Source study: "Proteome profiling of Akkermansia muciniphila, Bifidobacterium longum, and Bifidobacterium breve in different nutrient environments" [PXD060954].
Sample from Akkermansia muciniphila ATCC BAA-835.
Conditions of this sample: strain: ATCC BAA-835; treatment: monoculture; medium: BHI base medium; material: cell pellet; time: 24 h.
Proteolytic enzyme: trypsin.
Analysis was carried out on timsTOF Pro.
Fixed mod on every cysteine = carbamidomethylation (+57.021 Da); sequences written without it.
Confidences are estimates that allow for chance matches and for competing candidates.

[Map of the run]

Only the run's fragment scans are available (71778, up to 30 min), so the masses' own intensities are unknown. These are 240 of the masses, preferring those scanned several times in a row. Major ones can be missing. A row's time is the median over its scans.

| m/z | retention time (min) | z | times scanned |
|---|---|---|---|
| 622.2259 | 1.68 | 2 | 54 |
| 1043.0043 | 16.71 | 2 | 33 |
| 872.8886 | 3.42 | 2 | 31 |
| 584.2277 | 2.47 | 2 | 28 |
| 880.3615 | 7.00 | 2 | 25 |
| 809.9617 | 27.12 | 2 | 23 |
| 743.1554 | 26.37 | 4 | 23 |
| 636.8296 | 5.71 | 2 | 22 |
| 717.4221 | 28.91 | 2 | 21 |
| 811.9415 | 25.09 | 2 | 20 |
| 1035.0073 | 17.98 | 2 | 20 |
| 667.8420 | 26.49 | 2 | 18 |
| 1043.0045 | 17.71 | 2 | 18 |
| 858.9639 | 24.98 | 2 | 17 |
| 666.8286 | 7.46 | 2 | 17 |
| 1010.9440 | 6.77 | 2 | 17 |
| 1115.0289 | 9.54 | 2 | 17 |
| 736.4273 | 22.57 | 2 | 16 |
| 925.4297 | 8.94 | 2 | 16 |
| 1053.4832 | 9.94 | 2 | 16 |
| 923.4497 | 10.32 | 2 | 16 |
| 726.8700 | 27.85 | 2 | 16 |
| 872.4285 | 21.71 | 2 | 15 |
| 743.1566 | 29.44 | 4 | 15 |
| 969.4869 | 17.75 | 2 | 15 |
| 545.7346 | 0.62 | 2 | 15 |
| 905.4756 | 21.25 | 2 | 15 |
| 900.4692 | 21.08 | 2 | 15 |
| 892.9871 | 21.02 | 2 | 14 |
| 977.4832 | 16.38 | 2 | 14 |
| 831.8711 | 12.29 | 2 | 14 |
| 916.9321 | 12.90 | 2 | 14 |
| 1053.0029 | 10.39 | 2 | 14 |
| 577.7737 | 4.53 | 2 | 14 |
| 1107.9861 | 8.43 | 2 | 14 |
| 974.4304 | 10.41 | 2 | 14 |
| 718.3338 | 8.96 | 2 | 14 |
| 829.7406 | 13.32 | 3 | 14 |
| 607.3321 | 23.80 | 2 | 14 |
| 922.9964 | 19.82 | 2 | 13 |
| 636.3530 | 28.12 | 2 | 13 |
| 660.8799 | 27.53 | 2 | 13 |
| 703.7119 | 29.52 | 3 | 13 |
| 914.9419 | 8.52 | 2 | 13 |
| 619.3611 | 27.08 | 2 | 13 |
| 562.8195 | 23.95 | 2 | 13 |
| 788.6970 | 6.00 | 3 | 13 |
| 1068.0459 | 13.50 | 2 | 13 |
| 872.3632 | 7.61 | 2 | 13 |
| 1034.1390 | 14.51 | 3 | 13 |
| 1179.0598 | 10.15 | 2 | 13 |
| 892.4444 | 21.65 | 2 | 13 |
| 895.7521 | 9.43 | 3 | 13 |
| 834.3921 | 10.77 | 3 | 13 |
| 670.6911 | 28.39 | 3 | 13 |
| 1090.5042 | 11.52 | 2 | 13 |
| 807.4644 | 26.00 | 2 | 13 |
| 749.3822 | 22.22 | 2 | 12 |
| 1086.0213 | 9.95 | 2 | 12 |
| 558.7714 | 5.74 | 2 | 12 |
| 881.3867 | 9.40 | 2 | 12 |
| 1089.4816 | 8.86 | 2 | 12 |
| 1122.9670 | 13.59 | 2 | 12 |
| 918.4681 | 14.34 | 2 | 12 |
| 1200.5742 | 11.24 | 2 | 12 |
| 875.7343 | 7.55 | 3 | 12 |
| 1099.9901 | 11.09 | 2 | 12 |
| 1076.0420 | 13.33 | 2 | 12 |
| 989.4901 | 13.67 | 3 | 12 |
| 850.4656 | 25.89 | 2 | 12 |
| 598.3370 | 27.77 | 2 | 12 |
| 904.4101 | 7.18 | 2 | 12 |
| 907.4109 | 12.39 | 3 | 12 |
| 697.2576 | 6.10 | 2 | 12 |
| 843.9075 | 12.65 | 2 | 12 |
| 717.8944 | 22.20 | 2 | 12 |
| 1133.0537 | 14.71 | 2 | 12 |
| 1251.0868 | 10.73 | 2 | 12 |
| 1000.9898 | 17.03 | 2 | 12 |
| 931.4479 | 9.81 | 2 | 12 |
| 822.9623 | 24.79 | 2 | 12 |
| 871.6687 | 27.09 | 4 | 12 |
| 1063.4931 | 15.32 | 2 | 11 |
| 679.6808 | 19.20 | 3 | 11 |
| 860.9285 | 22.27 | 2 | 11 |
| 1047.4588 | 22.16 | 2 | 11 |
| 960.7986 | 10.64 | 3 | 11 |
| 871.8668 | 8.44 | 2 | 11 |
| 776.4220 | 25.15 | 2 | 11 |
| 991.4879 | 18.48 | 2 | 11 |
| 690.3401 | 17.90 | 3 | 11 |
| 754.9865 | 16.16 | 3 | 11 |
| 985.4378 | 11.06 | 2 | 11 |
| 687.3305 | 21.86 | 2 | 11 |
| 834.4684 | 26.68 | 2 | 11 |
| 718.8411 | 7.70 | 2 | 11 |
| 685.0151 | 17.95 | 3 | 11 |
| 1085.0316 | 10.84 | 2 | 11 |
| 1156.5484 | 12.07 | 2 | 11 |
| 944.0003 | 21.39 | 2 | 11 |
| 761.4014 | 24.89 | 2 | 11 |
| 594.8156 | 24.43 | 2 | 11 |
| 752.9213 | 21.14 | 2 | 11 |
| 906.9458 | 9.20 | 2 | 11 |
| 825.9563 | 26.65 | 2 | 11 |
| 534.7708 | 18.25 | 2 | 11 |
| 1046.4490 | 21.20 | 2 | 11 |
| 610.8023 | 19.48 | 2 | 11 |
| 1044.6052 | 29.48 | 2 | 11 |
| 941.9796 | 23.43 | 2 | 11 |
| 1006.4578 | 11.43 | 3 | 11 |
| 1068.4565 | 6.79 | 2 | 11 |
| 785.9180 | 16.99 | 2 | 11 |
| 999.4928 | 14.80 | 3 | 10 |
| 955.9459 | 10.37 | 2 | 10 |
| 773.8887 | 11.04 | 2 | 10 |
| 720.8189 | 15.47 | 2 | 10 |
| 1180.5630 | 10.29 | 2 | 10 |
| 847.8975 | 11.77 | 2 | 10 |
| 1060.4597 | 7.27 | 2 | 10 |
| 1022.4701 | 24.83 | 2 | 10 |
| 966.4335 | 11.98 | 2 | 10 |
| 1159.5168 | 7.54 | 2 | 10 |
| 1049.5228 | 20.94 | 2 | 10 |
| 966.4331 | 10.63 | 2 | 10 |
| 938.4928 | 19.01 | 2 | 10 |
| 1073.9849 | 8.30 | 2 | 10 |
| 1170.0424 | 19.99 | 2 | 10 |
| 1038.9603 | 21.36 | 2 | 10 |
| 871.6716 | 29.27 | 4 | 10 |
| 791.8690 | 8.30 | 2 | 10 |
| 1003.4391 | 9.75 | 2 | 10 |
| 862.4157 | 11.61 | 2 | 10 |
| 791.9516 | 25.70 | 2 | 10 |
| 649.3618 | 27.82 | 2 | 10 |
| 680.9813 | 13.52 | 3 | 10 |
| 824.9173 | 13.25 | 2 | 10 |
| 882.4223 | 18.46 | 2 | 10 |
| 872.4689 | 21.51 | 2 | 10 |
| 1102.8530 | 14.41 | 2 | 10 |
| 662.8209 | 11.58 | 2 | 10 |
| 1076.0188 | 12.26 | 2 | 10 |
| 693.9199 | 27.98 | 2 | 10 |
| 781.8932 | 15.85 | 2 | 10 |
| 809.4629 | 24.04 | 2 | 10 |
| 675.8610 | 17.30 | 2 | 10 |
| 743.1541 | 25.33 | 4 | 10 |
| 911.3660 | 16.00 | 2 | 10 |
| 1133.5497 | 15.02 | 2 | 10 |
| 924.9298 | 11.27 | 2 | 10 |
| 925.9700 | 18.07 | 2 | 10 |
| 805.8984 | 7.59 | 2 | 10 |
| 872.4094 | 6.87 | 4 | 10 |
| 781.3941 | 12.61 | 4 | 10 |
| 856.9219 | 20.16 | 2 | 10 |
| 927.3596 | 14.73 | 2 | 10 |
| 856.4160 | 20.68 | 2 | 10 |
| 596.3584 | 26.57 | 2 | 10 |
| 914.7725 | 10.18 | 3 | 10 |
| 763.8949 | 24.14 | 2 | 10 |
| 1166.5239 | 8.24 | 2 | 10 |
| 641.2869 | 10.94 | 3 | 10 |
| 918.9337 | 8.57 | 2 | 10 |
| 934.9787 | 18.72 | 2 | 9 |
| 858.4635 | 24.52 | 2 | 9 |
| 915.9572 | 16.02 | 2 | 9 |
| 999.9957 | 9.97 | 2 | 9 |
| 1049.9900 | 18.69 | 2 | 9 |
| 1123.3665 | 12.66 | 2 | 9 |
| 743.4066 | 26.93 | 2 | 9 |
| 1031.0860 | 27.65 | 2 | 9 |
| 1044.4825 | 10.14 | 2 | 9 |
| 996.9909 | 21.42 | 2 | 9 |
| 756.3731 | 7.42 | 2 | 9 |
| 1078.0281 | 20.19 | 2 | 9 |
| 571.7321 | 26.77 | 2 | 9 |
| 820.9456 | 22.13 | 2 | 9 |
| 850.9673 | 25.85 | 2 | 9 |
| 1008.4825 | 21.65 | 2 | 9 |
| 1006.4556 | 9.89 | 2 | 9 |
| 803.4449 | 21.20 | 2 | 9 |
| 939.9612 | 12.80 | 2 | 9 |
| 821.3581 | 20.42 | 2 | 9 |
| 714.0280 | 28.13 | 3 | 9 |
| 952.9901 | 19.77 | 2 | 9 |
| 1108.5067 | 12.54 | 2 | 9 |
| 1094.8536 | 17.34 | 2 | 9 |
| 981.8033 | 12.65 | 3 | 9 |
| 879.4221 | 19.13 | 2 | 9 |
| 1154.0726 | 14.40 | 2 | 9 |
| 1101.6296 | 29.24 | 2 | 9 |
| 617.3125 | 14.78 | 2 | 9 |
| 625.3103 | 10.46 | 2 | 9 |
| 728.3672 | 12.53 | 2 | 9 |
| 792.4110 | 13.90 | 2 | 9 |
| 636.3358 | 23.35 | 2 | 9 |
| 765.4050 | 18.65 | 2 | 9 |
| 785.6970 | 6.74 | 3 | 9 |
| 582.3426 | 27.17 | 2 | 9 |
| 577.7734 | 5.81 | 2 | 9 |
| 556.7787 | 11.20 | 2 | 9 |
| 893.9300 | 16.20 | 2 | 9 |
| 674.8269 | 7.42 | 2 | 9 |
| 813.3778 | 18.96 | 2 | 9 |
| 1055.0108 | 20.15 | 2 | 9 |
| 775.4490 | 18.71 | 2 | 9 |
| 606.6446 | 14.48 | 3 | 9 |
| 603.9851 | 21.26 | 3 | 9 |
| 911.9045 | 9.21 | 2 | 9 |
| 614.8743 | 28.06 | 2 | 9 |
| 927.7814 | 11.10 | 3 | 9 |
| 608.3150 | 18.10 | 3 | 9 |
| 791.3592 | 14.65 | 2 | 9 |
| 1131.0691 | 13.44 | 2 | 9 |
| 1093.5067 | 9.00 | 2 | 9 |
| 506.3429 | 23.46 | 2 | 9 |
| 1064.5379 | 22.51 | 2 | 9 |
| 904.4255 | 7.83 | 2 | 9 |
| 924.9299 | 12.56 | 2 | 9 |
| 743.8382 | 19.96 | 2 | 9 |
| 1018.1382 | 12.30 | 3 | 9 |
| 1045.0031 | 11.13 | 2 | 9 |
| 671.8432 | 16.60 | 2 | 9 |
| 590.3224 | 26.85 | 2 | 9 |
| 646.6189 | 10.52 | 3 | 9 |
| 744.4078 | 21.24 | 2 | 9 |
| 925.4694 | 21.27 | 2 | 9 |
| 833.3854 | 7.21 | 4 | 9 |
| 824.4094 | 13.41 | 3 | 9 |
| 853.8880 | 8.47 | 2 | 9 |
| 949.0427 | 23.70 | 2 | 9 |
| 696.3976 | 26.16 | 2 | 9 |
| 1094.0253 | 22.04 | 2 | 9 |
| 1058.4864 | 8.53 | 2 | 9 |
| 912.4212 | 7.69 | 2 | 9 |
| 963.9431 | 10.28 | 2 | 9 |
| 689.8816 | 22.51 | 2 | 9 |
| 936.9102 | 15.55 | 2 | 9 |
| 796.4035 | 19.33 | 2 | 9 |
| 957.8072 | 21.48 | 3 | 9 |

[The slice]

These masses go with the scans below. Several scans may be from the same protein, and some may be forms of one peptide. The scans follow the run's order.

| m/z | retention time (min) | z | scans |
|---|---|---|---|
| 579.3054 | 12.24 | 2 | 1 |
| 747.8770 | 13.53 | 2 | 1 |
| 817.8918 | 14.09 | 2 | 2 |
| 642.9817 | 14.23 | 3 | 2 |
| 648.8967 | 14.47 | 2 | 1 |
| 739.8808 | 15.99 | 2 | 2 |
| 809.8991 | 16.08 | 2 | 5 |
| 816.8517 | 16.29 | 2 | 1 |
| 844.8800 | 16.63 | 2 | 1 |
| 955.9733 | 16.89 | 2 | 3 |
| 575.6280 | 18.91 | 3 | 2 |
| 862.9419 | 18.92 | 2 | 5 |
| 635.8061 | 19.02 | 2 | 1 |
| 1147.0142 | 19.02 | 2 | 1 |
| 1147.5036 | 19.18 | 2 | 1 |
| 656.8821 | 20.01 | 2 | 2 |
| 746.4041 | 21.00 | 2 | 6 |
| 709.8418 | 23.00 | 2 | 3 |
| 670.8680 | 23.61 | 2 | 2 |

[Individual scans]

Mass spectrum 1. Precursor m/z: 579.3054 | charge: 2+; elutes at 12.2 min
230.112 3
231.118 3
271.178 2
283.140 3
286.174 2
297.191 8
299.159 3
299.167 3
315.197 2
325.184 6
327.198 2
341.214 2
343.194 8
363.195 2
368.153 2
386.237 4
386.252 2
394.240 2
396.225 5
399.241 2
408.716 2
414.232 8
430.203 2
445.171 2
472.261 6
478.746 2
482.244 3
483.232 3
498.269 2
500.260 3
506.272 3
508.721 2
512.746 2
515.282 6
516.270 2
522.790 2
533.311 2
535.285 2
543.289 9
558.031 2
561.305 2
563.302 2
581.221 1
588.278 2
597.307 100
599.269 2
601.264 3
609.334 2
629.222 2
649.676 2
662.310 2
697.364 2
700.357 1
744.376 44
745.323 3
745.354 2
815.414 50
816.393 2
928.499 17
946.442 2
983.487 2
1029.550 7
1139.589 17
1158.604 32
Matched peaks:
m/z 363.195: y(3)
m/z 500.260: y(4)
m/z 597.307: y(5)
m/z 299.159: y(5)(2+)
m/z 744.376: y(6)
m/z 815.414: y(7)
m/z 928.499: y(8)
m/z 1029.550: y(9)
m/z 515.282: y(9)(2+)
m/z 230.112: b(3)
m/z 343.194: b(4)
m/z 414.232: b(5)
m/z 561.305: b(6)
m/z 983.487: b(10)
m/z 482.244: y(4)-H2O
m/z 483.232: y(4)-NH3
m/z 506.272: y(9)-H2O(2+)
m/z 535.285: y(10)-NH3(2+)
m/z 325.184: b(4)-H2O
m/z 396.225: b(5)-H2O
m/z 543.289: b(6)-H2O
m/z 386.237: a(5)
m/z 286.174: internal TLA
Proposed peptide: AGTLAFPHTSR
Confidence in the match: secure
Protein: CBM6 domain-containing protein (Amuc_1437, B2UKY6)

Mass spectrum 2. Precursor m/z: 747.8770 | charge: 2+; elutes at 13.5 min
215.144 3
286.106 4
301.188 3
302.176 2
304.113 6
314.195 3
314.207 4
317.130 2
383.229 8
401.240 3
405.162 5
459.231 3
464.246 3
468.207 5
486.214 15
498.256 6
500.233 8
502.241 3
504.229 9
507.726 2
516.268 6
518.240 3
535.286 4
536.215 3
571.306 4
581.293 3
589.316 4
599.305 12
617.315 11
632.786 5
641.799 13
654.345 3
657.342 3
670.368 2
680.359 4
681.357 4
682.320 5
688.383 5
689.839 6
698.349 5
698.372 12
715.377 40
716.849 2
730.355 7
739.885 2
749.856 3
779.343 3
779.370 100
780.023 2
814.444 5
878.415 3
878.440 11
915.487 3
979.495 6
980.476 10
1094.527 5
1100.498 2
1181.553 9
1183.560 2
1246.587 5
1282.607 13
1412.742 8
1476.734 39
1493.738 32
Matched peaks:
m/z 301.188: y(3)
m/z 464.246: y(4)
m/z 535.286: y(5)
m/z 682.320: y(6)
m/z 779.370: y(7)
m/z 878.440: y(8)
m/z 979.495: y(9)
m/z 1094.527: y(10)
m/z 1181.553: y(11)
m/z 1282.607: y(12)
m/z 641.799: y(12)(2+)
m/z 698.349: y(13)(2+)
m/z 314.207: b(3)
m/z 401.240: b(4)
m/z 516.268: b(5)
m/z 617.315: b(6)
m/z 715.377: y(7)-CH4SO
m/z 814.444: y(8)-CH4SO
m/z 632.786: y(12)-H2O(2+)
m/z 689.839: y(13)-NH3(2+)
m/z 383.229: b(4)-H2O
m/z 498.256: b(5)-H2O
m/z 599.305: b(6)-H2O
m/z 698.372: b(7)-H2O
m/z 589.316: a(6)
m/z 286.106: internal TSD-H2O
m/z 304.113: internal TSD
m/z 405.162: internal TSDT
m/z 536.215: internal PM(ox)AYG
Proposed peptide: VLTSDTVPM(ox)AYGPK
Confidence in the match: secure
Protein: Ribose-phosphate pyrophosphokinase (prs, B2UL20)

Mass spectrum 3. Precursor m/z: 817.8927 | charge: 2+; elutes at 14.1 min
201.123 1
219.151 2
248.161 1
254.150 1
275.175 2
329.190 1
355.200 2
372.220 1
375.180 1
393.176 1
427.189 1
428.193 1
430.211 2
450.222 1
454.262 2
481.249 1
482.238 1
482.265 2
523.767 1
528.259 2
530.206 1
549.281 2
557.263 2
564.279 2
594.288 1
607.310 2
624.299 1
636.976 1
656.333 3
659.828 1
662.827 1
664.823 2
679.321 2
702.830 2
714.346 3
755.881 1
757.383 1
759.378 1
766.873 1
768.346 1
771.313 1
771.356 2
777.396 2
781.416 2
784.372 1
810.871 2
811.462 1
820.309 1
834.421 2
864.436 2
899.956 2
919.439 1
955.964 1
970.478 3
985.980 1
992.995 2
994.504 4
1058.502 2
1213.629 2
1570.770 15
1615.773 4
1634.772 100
Matched peaks:
m/z 777.396: y(7)
m/z 834.421: y(8)
m/z 1058.502: y(10)
m/z 768.346: y(14)(2+)
m/z 564.279: b(11)(2+)
m/z 329.190: y(3)-CH4SO
m/z 375.180: y(3)-H2O
m/z 759.378: y(7)-H2O
m/z 994.504: y(10)-CH4SO
m/z 219.151: a(2)
m/z 1634.772: p
Proposed peptide: VFACVSHGVLGDM(ox)AR
Confidence in the match: probable
Protein: Ribose-phosphate pyrophosphokinase (prs, B2UL20)

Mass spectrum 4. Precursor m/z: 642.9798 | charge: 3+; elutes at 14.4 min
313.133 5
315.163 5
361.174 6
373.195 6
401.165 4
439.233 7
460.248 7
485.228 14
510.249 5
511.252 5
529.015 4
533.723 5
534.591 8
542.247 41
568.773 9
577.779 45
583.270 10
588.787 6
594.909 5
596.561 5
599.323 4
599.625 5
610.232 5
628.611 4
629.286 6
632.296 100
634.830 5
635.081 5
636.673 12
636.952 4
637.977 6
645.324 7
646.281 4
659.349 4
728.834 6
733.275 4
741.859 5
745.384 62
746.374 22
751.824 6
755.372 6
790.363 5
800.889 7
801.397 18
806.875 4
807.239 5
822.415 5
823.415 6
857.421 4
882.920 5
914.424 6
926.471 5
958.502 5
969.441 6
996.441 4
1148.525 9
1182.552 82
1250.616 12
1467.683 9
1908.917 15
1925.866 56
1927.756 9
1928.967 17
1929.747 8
Matched peaks:
m/z 460.248: y(4)
m/z 632.296: y(6)
m/z 745.384: y(7)
m/z 373.195: y(7)(2+)
m/z 958.502: y(9)
m/z 588.787: y(11)(2+)
m/z 857.421: y(16)(2+)
m/z 914.424: y(17)(2+)
m/z 822.415: b(8)
m/z 969.441: b(9)
m/z 485.228: b(9)(2+)
m/z 542.247: b(10)(2+)
m/z 1182.552: b(11)
m/z 1467.683: b(14)
m/z 583.270: b(11)-NH3(2+)
m/z 401.165: internal GDVE
Proposed peptide: VNATHVEAM(ox)NVIGDVEGR
Confidence in the match: secure
Protein: Ribose-phosphate pyrophosphokinase (prs, B2UL20)

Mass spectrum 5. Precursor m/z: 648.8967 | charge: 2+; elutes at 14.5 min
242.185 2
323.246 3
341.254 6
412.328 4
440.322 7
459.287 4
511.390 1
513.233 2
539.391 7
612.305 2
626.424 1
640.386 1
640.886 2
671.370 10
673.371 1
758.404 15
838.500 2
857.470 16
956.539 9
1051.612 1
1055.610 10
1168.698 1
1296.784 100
Matched peaks:
m/z 459.287: y(5)
m/z 671.370: y(7)
m/z 758.404: y(8)
m/z 857.470: y(9)
m/z 956.539: y(10)
m/z 1055.610: y(11)
m/z 1168.698: y(12)
m/z 242.185: b(2)
m/z 341.254: b(3)
m/z 440.322: b(4)
m/z 539.391: b(5)
m/z 626.424: b(6)
m/z 838.500: b(8)
m/z 1051.612: b(11)
m/z 323.246: b(3)-H2O
m/z 412.328: a(4)
m/z 640.386: p-NH3(2+)
m/z 1296.784: p
m/z 640.886: p-NH3(2+) M+1
Proposed peptide: KLVVVSPDVGGVK
Confidence in the match: secure
Protein: Ribose-phosphate pyrophosphokinase (prs, B2UL20)

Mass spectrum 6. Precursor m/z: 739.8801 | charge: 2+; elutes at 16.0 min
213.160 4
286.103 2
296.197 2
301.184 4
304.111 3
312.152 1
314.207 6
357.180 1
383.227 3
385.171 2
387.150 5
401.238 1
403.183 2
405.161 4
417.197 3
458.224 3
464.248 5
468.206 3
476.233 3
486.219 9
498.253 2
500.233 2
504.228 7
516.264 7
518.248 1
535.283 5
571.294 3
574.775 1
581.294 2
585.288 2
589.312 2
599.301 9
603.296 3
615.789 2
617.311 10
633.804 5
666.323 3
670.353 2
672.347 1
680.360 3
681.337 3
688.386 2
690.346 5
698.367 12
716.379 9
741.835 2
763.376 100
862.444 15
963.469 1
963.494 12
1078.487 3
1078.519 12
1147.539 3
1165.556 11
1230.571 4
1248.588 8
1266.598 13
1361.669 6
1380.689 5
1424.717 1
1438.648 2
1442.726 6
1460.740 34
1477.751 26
Compared with scan 2, the neutral mass is about 15.99 Da lighter. Recurring here: that scan's b(3), b(4), b(5), b(6), y(3), y(4) and y(5). Moved by the same mass: that scan's y(6) to 666.323, y(7) to 763.376, y(8) to 862.444, y(9) to 963.494, y(10) to 1078.519.
Matched peaks:
m/z 301.184: y(3)
m/z 464.248: y(4)
m/z 535.283: y(5)
m/z 666.323: y(6)
m/z 763.376: y(7)
m/z 862.444: y(8)
m/z 963.494: y(9)
m/z 1078.519: y(10)
m/z 1165.556: y(11)
m/z 1266.598: y(12)
m/z 633.804: y(12)(2+)
m/z 690.346: y(13)(2+)
m/z 213.160: b(2)
m/z 314.207: b(3)
m/z 401.238: b(4)
m/z 516.264: b(5)
m/z 617.311: b(6)
m/z 716.379: b(7)
m/z 1147.539: y(11)-H2O
m/z 1248.588: y(12)-H2O
m/z 1361.669: y(13)-H2O
m/z 681.337: y(13)-H2O(2+)
m/z 296.197: b(3)-H2O
m/z 383.227: b(4)-H2O
m/z 498.253: b(5)-H2O
m/z 599.301: b(6)-H2O
m/z 698.367: b(7)-H2O
m/z 688.386: a(7)
m/z 286.103: internal TSD-H2O
m/z 304.111: internal TSD
m/z 403.183: internal SDTV
m/z 405.161: internal TSDT
m/z 417.197: internal LTSD
Proposed peptide: VLTSDTVPMAYGPK
Confidence in the match: secure
Protein: Ribose-phosphate pyrophosphokinase (prs, B2UL20)

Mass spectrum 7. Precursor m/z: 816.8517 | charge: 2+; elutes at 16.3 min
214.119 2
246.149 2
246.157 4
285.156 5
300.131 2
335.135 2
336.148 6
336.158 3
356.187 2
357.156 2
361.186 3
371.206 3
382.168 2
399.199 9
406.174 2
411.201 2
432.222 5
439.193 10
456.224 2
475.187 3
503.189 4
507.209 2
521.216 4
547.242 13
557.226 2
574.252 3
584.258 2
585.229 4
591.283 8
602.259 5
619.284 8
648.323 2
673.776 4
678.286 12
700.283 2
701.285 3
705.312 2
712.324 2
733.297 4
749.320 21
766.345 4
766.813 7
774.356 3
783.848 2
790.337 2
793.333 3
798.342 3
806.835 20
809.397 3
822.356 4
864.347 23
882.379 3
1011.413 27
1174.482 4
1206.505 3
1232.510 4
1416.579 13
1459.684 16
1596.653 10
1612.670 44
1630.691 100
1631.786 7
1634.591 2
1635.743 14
Matched peaks:
m/z 361.186: y(3)
m/z 432.222: y(4)
m/z 547.242: y(5)
m/z 822.356: y(8)
m/z 701.285: b(14)(2+)
m/z 793.333: b(8)-H2O
Proposed peptide: GVDTEAHTGAM(ox)DAEGR
Confidence in the match: probable
Protein: DNA protecting protein DprA (Amuc_0443, B2UNG9)

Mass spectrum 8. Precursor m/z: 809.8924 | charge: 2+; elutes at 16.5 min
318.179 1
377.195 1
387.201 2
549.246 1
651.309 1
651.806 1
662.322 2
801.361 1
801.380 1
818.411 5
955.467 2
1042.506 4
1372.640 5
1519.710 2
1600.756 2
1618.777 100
Matched peaks:
m/z 377.195: y(3)
m/z 549.246: y(5)
m/z 662.322: y(6)
m/z 818.411: y(8)
m/z 955.467: y(9)
m/z 1042.506: y(10)
m/z 651.309: y(12)(2+)
m/z 1372.640: y(13)
m/z 1519.710: y(14)
m/z 318.179: b(3)
m/z 801.380: b(7)
m/z 1618.777: p
m/z 651.806: y(12)(2+) M+1
Proposed peptide: VFACVSHGVLGDMAR
Confidence in the match: secure
Protein: Ribose-phosphate pyrophosphokinase (prs, B2UL20)

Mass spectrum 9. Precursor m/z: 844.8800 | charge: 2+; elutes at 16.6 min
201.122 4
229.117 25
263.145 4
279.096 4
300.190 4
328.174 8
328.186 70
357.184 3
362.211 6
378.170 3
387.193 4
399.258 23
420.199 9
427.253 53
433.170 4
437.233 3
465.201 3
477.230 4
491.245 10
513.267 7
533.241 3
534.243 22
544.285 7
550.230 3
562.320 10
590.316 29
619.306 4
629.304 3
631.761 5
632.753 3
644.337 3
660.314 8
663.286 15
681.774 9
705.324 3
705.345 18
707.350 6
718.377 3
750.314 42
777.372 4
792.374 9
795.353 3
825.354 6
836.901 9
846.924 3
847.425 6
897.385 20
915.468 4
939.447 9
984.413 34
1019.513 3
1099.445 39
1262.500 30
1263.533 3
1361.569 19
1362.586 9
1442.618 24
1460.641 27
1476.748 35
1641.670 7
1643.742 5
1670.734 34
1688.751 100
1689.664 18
Matched peaks:
m/z 420.199: y(3)
m/z 534.243: y(4)
m/z 663.286: y(5)
m/z 750.314: y(6)
m/z 897.385: y(7)
m/z 984.413: y(8)
m/z 1099.445: y(9)
m/z 550.230: y(9)(2+)
m/z 1262.500: y(10)
m/z 631.761: y(10)(2+)
m/z 1361.569: y(11)
m/z 1460.641: y(12)
m/z 795.353: y(13)(2+)
m/z 229.117: b(2)
m/z 328.186: b(3)
m/z 427.253: b(4)
m/z 590.316: b(5)
m/z 705.345: b(6)
m/z 792.374: b(7)
m/z 939.447: b(8)
m/z 1442.618: y(12)-H2O
m/z 201.122: a(2)
m/z 300.190: a(3)
m/z 399.258: a(4)
m/z 562.320: a(5)
m/z 1688.751: p
m/z 279.096: internal YD
m/z 477.230: internal VVYD
m/z 491.245: internal EVVY
Proposed peptide: VEVVYDSFSENMNR
Confidence in the match: secure
Protein: CBM6 domain-containing protein (Amuc_1437, B2UKY6)

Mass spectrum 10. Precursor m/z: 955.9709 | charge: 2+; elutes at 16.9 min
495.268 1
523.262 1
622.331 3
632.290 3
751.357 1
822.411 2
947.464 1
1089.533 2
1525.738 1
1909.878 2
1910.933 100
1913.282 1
Matched peaks:
m/z 1089.533: y(10)
m/z 1525.738: y(14)
m/z 523.262: b(5)
m/z 622.331: b(6)
m/z 822.411: b(8)
m/z 495.268: a(5)
m/z 947.464: p-NH3(2+)
m/z 1910.933: p
Proposed peptide: VNATHVEAMNVIGDVEGR
Confidence in the match: probable
Protein: Ribose-phosphate pyrophosphokinase (prs, B2UL20)

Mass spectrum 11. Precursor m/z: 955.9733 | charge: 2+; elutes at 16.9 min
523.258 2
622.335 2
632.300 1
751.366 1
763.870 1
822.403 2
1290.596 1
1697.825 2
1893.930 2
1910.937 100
Same precursor as scan 10 and at about the same time. Recurring here: that scan's b(5), b(6) and b(8).
Matched peaks:
m/z 632.300: y(6)
m/z 1697.825: y(16)
m/z 523.258: b(5)
m/z 622.335: b(6)
m/z 751.366: b(7)
m/z 822.403: b(8)
m/z 1910.937: p
Proposed peptide: VNATHVEAMNVIGDVEGR
Confidence in the match: probable
Protein: Ribose-phosphate pyrophosphokinase (prs, B2UL20)

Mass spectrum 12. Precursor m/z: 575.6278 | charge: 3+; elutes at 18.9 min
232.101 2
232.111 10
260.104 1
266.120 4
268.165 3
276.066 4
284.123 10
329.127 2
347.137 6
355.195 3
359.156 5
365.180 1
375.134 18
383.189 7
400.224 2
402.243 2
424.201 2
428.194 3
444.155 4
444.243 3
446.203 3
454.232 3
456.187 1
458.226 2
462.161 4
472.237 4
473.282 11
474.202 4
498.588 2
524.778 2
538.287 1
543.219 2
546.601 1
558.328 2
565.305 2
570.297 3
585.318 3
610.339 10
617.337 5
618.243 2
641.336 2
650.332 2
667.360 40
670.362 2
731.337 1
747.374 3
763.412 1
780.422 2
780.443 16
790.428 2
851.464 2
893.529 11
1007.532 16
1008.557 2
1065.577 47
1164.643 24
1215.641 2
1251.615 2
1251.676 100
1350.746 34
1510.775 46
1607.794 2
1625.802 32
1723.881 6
Matched peaks:
m/z 402.243: y(3)
m/z 473.282: y(4)
m/z 610.339: y(5)
m/z 667.360: y(6)
m/z 780.443: y(7)
m/z 893.529: y(8)
m/z 1008.557: y(9)
m/z 1065.577: y(10)
m/z 1164.643: y(11)
m/z 1251.676: y(12)
m/z 1350.746: y(13)
m/z 1510.775: y(14)
m/z 1625.802: y(15)
m/z 375.134: b(3)
m/z 474.202: b(4)
m/z 650.332: y(6)-NH3
m/z 763.412: y(7)-NH3
m/z 524.778: y(10)-NH3(2+)
m/z 617.337: y(12)-H2O(2+)
m/z 747.374: y(14)-NH3(2+)
m/z 1607.794: y(15)-H2O
m/z 456.187: b(4)-H2O
m/z 543.219: b(5)-H2O
m/z 347.137: a(3)
m/z 446.203: a(4)
m/z 232.111: internal CV-CO
m/z 260.104: internal CV
m/z 276.066: internal DC
m/z 359.156: internal SVGD
m/z 462.161: internal DCVS
Proposed peptide: VDCVSVGDLLGHAVQR
Confidence in the match: secure
Protein: Ribose-phosphate pyrophosphokinase (prs, B2UL20)

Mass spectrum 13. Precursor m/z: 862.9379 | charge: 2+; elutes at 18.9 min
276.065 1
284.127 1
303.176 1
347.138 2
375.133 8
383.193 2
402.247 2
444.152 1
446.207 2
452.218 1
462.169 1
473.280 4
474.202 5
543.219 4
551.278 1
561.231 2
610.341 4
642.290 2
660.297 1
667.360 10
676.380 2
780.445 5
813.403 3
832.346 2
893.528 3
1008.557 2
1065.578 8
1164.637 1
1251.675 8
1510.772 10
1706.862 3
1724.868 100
The same neutral mass as scan 12, at another charge and at about the same time. Shared peaks include that scan's y(6), y(7), y(8), y(9), y(10), y(11), y(12) and y(14).
Matched peaks:
m/z 303.176: y(2)
m/z 402.247: y(3)
m/z 473.280: y(4)
m/z 610.341: y(5)
m/z 667.360: y(6)
m/z 780.445: y(7)
m/z 893.528: y(8)
m/z 1008.557: y(9)
m/z 1065.578: y(10)
m/z 1164.637: y(11)
m/z 1251.675: y(12)
m/z 1510.772: y(14)
m/z 813.403: y(15)(2+)
m/z 375.133: b(3)
m/z 474.202: b(4)
m/z 561.231: b(5)
m/z 660.297: b(6)
m/z 832.346: b(8)
m/z 543.219: b(5)-H2O
m/z 642.290: b(6)-H2O
m/z 347.138: a(3)
m/z 446.207: a(4)
m/z 1724.868: p
m/z 276.065: internal DC
Proposed peptide: VDCVSVGDLLGHAVQR
Confidence in the match: secure
Protein: Ribose-phosphate pyrophosphokinase (prs, B2UL20)

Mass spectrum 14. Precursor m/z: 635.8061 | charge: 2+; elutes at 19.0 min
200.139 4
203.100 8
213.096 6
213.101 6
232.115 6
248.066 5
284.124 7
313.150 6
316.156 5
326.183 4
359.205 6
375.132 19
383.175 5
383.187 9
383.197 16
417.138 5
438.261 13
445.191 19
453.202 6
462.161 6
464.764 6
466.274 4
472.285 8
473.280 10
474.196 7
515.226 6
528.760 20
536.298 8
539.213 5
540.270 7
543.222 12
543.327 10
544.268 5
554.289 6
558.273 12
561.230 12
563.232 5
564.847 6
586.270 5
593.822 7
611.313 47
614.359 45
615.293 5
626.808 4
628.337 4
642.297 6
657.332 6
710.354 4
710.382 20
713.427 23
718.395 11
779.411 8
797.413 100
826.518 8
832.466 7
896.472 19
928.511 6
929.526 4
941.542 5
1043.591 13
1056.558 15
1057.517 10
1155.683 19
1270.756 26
Compared with scan 13, this peptide measures about 454.26 Da lighter. The peaks in common include that scan's b(3), b(4) and b(5). Moved by the same mass: that scan's y(6) to 213.096 (y(2) here), y(7) to 326.183 (y(3) here), y(9) to 554.289 (y(5) here), y(10) to 611.313 (y(6) here), y(11) to 710.382 (y(7) here).
Matched peaks:
m/z 213.096: y(2)
m/z 326.183: y(3)
m/z 554.289: y(5)
m/z 611.313: y(6)
m/z 710.382: y(7)
m/z 797.413: y(8)
m/z 896.472: y(9)
m/z 528.760: y(10)(2+)
m/z 586.270: y(11)(2+)
m/z 375.132: b(3)
m/z 474.196: b(4)
m/z 561.230: b(5)
m/z 779.411: y(8)-H2O
m/z 543.222: b(5)-H2O
m/z 642.297: b(6)-H2O
m/z 626.808: p-H2O(2+)
m/z 462.161: internal DCVS
Proposed peptide: VDCVSVGDLLGH
Confidence in the match: secure
Protein: Ribose-phosphate pyrophosphokinase (prs, B2UL20)

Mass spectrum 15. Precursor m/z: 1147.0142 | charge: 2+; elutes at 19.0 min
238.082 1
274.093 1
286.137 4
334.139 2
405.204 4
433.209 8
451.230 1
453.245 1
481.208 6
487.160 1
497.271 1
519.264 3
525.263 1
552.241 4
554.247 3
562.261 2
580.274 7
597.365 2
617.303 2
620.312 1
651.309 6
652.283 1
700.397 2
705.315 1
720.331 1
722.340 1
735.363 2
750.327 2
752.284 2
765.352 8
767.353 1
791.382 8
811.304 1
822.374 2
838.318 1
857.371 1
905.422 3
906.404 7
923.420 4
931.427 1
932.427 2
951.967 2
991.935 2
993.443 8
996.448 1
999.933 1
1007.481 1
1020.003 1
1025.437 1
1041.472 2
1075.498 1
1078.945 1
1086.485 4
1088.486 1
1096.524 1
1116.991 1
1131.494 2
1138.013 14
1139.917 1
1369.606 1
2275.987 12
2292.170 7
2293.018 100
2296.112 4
Matched peaks:
m/z 519.264: y(4)
m/z 620.312: y(5)
m/z 791.382: y(7)
m/z 906.404: y(8)
m/z 993.443: y(9)
m/z 857.371: y(16)(2+)
m/z 286.137: b(3)
m/z 433.209: b(4)
m/z 580.274: b(5)
m/z 651.309: b(6)
m/z 765.352: b(7)
m/z 822.374: b(8)
m/z 923.420: b(9)
m/z 1086.485: b(10)
m/z 1088.486: y(20)-H2O(2+)
m/z 562.261: b(5)-H2O
m/z 905.422: b(9)-H2O
m/z 1369.606: b(13)-H2O
m/z 1138.013: p-H2O(2+)
m/z 2293.018: p
m/z 334.139: internal DAF
m/z 481.208: internal DAFF
Proposed peptide: VDAFFANGTYDVSDGNTCALR
Confidence in the match: secure
Protein: CBM6 domain-containing protein (Amuc_1437, B2UKY6)

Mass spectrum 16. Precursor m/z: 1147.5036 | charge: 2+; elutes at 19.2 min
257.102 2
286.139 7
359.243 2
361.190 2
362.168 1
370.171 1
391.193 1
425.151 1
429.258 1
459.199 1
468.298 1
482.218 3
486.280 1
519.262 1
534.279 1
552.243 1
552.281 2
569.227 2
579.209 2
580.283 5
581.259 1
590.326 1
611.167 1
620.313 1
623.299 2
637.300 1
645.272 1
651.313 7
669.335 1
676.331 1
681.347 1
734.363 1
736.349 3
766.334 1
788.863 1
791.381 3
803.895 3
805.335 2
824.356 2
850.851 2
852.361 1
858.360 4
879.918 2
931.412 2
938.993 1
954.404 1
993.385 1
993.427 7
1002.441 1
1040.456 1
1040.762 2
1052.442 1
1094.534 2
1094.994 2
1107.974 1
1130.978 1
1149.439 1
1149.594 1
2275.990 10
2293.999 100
Relative to scan 15, the neutral mass is about 0.98 Da heavier. Recurring here: that scan's b(3), b(5), b(6), y(4), y(5), y(7) and y(9). Shifted by that mass: scan 15's b(7) to 766.334.
Matched peaks:
m/z 359.243: y(3)
m/z 519.262: y(4)
m/z 620.313: y(5)
m/z 734.363: y(6)
m/z 791.381: y(7)
m/z 993.427: y(9)
m/z 931.412: y(17)(2+)
m/z 1040.456: y(19)(2+)
m/z 286.139: b(3)
m/z 580.283: b(5)
m/z 651.313: b(6)
m/z 766.334: b(7)
m/z 552.281: a(5)
m/z 2293.999: p
Proposed peptide: VDAFFAN(deam)GTYDVSDGNTCALR
Confidence in the match: secure
Protein: CBM6 domain-containing protein (Amuc_1437, B2UKY6)

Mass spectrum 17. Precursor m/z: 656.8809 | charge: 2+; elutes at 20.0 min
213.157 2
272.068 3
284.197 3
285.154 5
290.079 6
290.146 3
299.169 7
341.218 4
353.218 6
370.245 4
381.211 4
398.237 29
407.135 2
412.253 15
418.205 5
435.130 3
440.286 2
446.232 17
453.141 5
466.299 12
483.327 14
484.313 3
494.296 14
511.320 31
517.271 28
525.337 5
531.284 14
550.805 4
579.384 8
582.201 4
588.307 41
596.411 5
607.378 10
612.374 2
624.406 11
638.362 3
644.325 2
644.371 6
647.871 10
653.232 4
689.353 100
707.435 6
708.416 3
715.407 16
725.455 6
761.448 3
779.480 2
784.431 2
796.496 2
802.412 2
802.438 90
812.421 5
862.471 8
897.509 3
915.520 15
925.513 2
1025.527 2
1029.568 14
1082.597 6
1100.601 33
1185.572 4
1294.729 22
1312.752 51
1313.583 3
Matched peaks:
m/z 290.146: y(2)
m/z 446.232: y(4)
m/z 517.271: y(5)
m/z 588.307: y(6)
m/z 689.353: y(7)
m/z 802.438: y(8)
m/z 915.520: y(9)
m/z 1029.568: y(10)
m/z 1100.601: y(11)
m/z 550.805: y(11)(2+)
m/z 213.157: b(2)
m/z 284.197: b(3)
m/z 398.237: b(4)
m/z 511.320: b(5)
m/z 624.406: b(6)
m/z 725.455: b(7)
m/z 796.496: b(8)
m/z 784.431: y(8)-H2O
m/z 897.509: y(9)-H2O
m/z 1082.597: y(11)-H2O
m/z 381.211: b(4)-NH3
m/z 494.296: b(5)-NH3
m/z 607.378: b(6)-NH3
m/z 707.435: b(7)-H2O
m/z 708.416: b(7)-NH3
m/z 370.245: a(4)
m/z 483.327: a(5)
m/z 596.411: a(6)
m/z 647.871: p-H2O(2+)
m/z 1312.752: p
m/z 285.154: internal VAN
m/z 299.169: internal ANL
m/z 341.218: internal NLL
m/z 412.253: internal ANLL
Proposed peptide: LVANLLTAAGVDR
Confidence in the match: secure
Protein: Ribose-phosphate pyrophosphokinase (prs, B2UL20)
Further peaks fit a co-eluting peptide: ECYFAILQDR, charge 2, m/z 657.81; its peaks: b(2) 290.079, y(3) 418.205, b(3) 453.141, y(4) 531.284, y(5) 644.371, y(6) 715.407, y(7) 862.471, y(9) 1185.572

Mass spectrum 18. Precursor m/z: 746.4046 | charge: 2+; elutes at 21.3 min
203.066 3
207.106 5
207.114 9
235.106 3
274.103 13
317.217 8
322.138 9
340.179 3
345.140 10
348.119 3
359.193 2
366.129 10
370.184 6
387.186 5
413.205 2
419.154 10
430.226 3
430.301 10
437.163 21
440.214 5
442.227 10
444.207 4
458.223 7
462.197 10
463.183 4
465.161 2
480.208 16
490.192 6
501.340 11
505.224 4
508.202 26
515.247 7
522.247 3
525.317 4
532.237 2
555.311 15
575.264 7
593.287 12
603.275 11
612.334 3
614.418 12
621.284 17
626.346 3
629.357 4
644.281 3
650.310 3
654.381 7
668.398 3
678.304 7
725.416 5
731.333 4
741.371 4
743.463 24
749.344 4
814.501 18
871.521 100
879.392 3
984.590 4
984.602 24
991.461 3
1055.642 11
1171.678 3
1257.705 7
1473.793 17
Matched peaks:
m/z 317.217: y(3)
m/z 430.301: y(4)
m/z 501.340: y(5)
m/z 614.418: y(6)
m/z 743.463: y(7)
m/z 814.501: y(8)
m/z 871.521: y(9)
m/z 984.602: y(10)
m/z 1055.642: y(11)
m/z 1257.705: y(13)
m/z 629.357: y(13)(2+)
m/z 235.106: b(2)
m/z 322.138: b(3)
m/z 437.163: b(4)
m/z 508.202: b(5)
m/z 621.284: b(6)
m/z 678.304: b(7)
m/z 749.344: b(8)
m/z 991.461: b(10)
m/z 419.154: b(4)-H2O
m/z 490.192: b(5)-H2O
m/z 603.275: b(6)-H2O
m/z 731.333: b(8)-H2O
m/z 207.114: a(2)
m/z 480.208: a(5)
m/z 593.287: a(6)
m/z 650.310: a(7)
m/z 203.066: internal SD
m/z 274.103: internal SDA
m/z 348.119: internal YSD-H2O
m/z 366.129: internal YSD
m/z 387.186: internal SDAL
Proposed peptide: AYSDALGAELAIVAK
Confidence in the match: secure
Protein: Ribose-phosphate pyrophosphokinase (prs, B2UL20)

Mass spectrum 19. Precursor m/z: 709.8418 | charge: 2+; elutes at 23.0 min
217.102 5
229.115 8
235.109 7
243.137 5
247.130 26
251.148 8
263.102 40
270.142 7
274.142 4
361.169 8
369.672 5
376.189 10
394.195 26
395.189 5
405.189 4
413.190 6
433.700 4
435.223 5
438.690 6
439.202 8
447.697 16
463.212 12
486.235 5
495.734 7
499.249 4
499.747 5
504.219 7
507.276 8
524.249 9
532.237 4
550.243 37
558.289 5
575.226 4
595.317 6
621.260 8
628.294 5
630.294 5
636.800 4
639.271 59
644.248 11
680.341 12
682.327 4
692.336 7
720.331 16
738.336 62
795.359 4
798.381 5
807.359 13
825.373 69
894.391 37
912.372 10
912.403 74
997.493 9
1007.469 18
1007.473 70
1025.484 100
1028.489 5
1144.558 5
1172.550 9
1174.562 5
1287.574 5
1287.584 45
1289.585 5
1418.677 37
Matched peaks:
m/z 247.130: y(2)
m/z 394.195: y(3)
m/z 507.276: y(4)
m/z 251.148: b(2)
m/z 639.271: b(6)
m/z 738.336: b(7)
m/z 369.672: b(7)(2+)
m/z 825.373: b(8)
m/z 413.190: b(8)(2+)
m/z 912.403: b(9)
m/z 1025.484: b(10)
m/z 1172.550: b(11)
m/z 1287.584: b(12)
m/z 229.115: y(2)-H2O
m/z 376.189: y(3)-H2O
m/z 405.189: b(4)-H2O
m/z 621.260: b(6)-H2O
m/z 720.331: b(7)-H2O
m/z 807.359: b(8)-H2O
m/z 894.391: b(9)-H2O
m/z 447.697: b(9)-H2O(2+)
m/z 1007.473: b(10)-H2O
m/z 997.493: a(10)
m/z 1144.558: a(11)
m/z 1418.677: p
m/z 235.109: internal FD-CO
m/z 263.102: internal FD
m/z 361.169: internal SVSS
m/z 435.223: internal SSLF
Proposed peptide: IHDGESVSSLFDI
Confidence in the match: secure
Protein: Ribose-phosphate pyrophosphokinase (prs, B2UL20)

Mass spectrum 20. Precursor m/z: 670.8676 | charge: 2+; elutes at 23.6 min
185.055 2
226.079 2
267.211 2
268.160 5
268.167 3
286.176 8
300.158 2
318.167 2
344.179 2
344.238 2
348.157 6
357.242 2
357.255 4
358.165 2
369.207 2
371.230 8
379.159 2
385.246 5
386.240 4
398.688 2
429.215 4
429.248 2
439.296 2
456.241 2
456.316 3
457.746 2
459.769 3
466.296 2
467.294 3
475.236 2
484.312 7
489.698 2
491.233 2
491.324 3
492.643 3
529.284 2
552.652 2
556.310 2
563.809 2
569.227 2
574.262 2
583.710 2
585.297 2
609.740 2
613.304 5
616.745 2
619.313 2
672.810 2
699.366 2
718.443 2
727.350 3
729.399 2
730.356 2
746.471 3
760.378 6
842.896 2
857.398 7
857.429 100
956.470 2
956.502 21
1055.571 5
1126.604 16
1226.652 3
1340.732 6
Matched peaks:
m/z 613.304: y(5)
m/z 760.378: y(6)
m/z 857.429: y(7)
m/z 429.215: y(7)(2+)
m/z 956.502: y(8)
m/z 1055.571: y(9)
m/z 1126.604: y(10)
m/z 563.809: y(10)(2+)
m/z 286.176: b(3)
m/z 385.246: b(4)
m/z 484.312: b(5)
m/z 268.167: b(3)-H2O
m/z 466.296: b(5)-H2O
m/z 456.316: a(5)
m/z 1340.732: p
m/z 371.230: internal TAVV
Proposed peptide: ITAVVPFFGYAR
Confidence in the match: secure
Protein: Ribose-phosphate pyrophosphokinase (prs, B2UL20)

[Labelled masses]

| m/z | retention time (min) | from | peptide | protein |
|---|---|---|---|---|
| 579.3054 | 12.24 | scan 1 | AGTLAFPHTSR | CBM6 domain-containing protein (B2UKY6) |
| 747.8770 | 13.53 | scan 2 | VLTSDTVPM(ox)AYGPK | prs |
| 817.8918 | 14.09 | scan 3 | VFACVSHGVLGDM(ox)AR | prs |
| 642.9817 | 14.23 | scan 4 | VNATHVEAM(ox)NVIGDVEGR | prs |
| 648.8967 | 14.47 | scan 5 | KLVVVSPDVGGVK | prs |
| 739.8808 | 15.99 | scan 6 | VLTSDTVPMAYGPK | prs |
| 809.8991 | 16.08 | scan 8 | VFACVSHGVLGDMAR | prs |
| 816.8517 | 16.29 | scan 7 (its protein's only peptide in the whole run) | GVDTEAHTGAM(ox)DAEGR | DNA protecting protein DprA (B2UNG9) (rests on one peptide) |
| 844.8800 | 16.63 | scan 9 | VEVVYDSFSENMNR | CBM6 domain-containing protein (B2UKY6) |
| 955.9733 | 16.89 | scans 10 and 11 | VNATHVEAMNVIGDVEGR | prs |
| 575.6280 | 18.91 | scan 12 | VDCVSVGDLLGHAVQR | prs |
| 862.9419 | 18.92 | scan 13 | VDCVSVGDLLGHAVQR | prs |
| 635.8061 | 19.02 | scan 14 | VDCVSVGDLLGH | prs |
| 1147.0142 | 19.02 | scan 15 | VDAFFANGTYDVSDGNTCALR | CBM6 domain-containing protein (B2UKY6) |
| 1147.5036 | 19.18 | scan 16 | VDAFFAN(deam)GTYDVSDGNTCALR | CBM6 domain-containing protein (B2UKY6) |
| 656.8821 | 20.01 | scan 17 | LVANLLTAAGVDR | prs |
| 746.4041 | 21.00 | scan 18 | AYSDALGAELAIVAK | prs |
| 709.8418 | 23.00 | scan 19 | IHDGESVSSLFDI | prs |
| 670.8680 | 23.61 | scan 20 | ITAVVPFFGYAR | prs |

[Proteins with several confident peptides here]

- Scans 1, 9, 15 and 16: 3 peptides of CBM6 domain-containing protein (Amuc_1437, B2UKY6). These scans cover residues 624-644, 653-663 and 687-700 of its 716 residues.
- Scans 2, 3, 4, 5, 6, 8, 10, 11, 12, 13, 14, 17, 18, 19 and 20: 10 peptides of Ribose-phosphate pyrophosphokinase (prs, B2UL20). These scans cover residues 82-93, 108-120, 162-174, 178-192, 195-212, 242-256 and 267-309 of its 309 residues.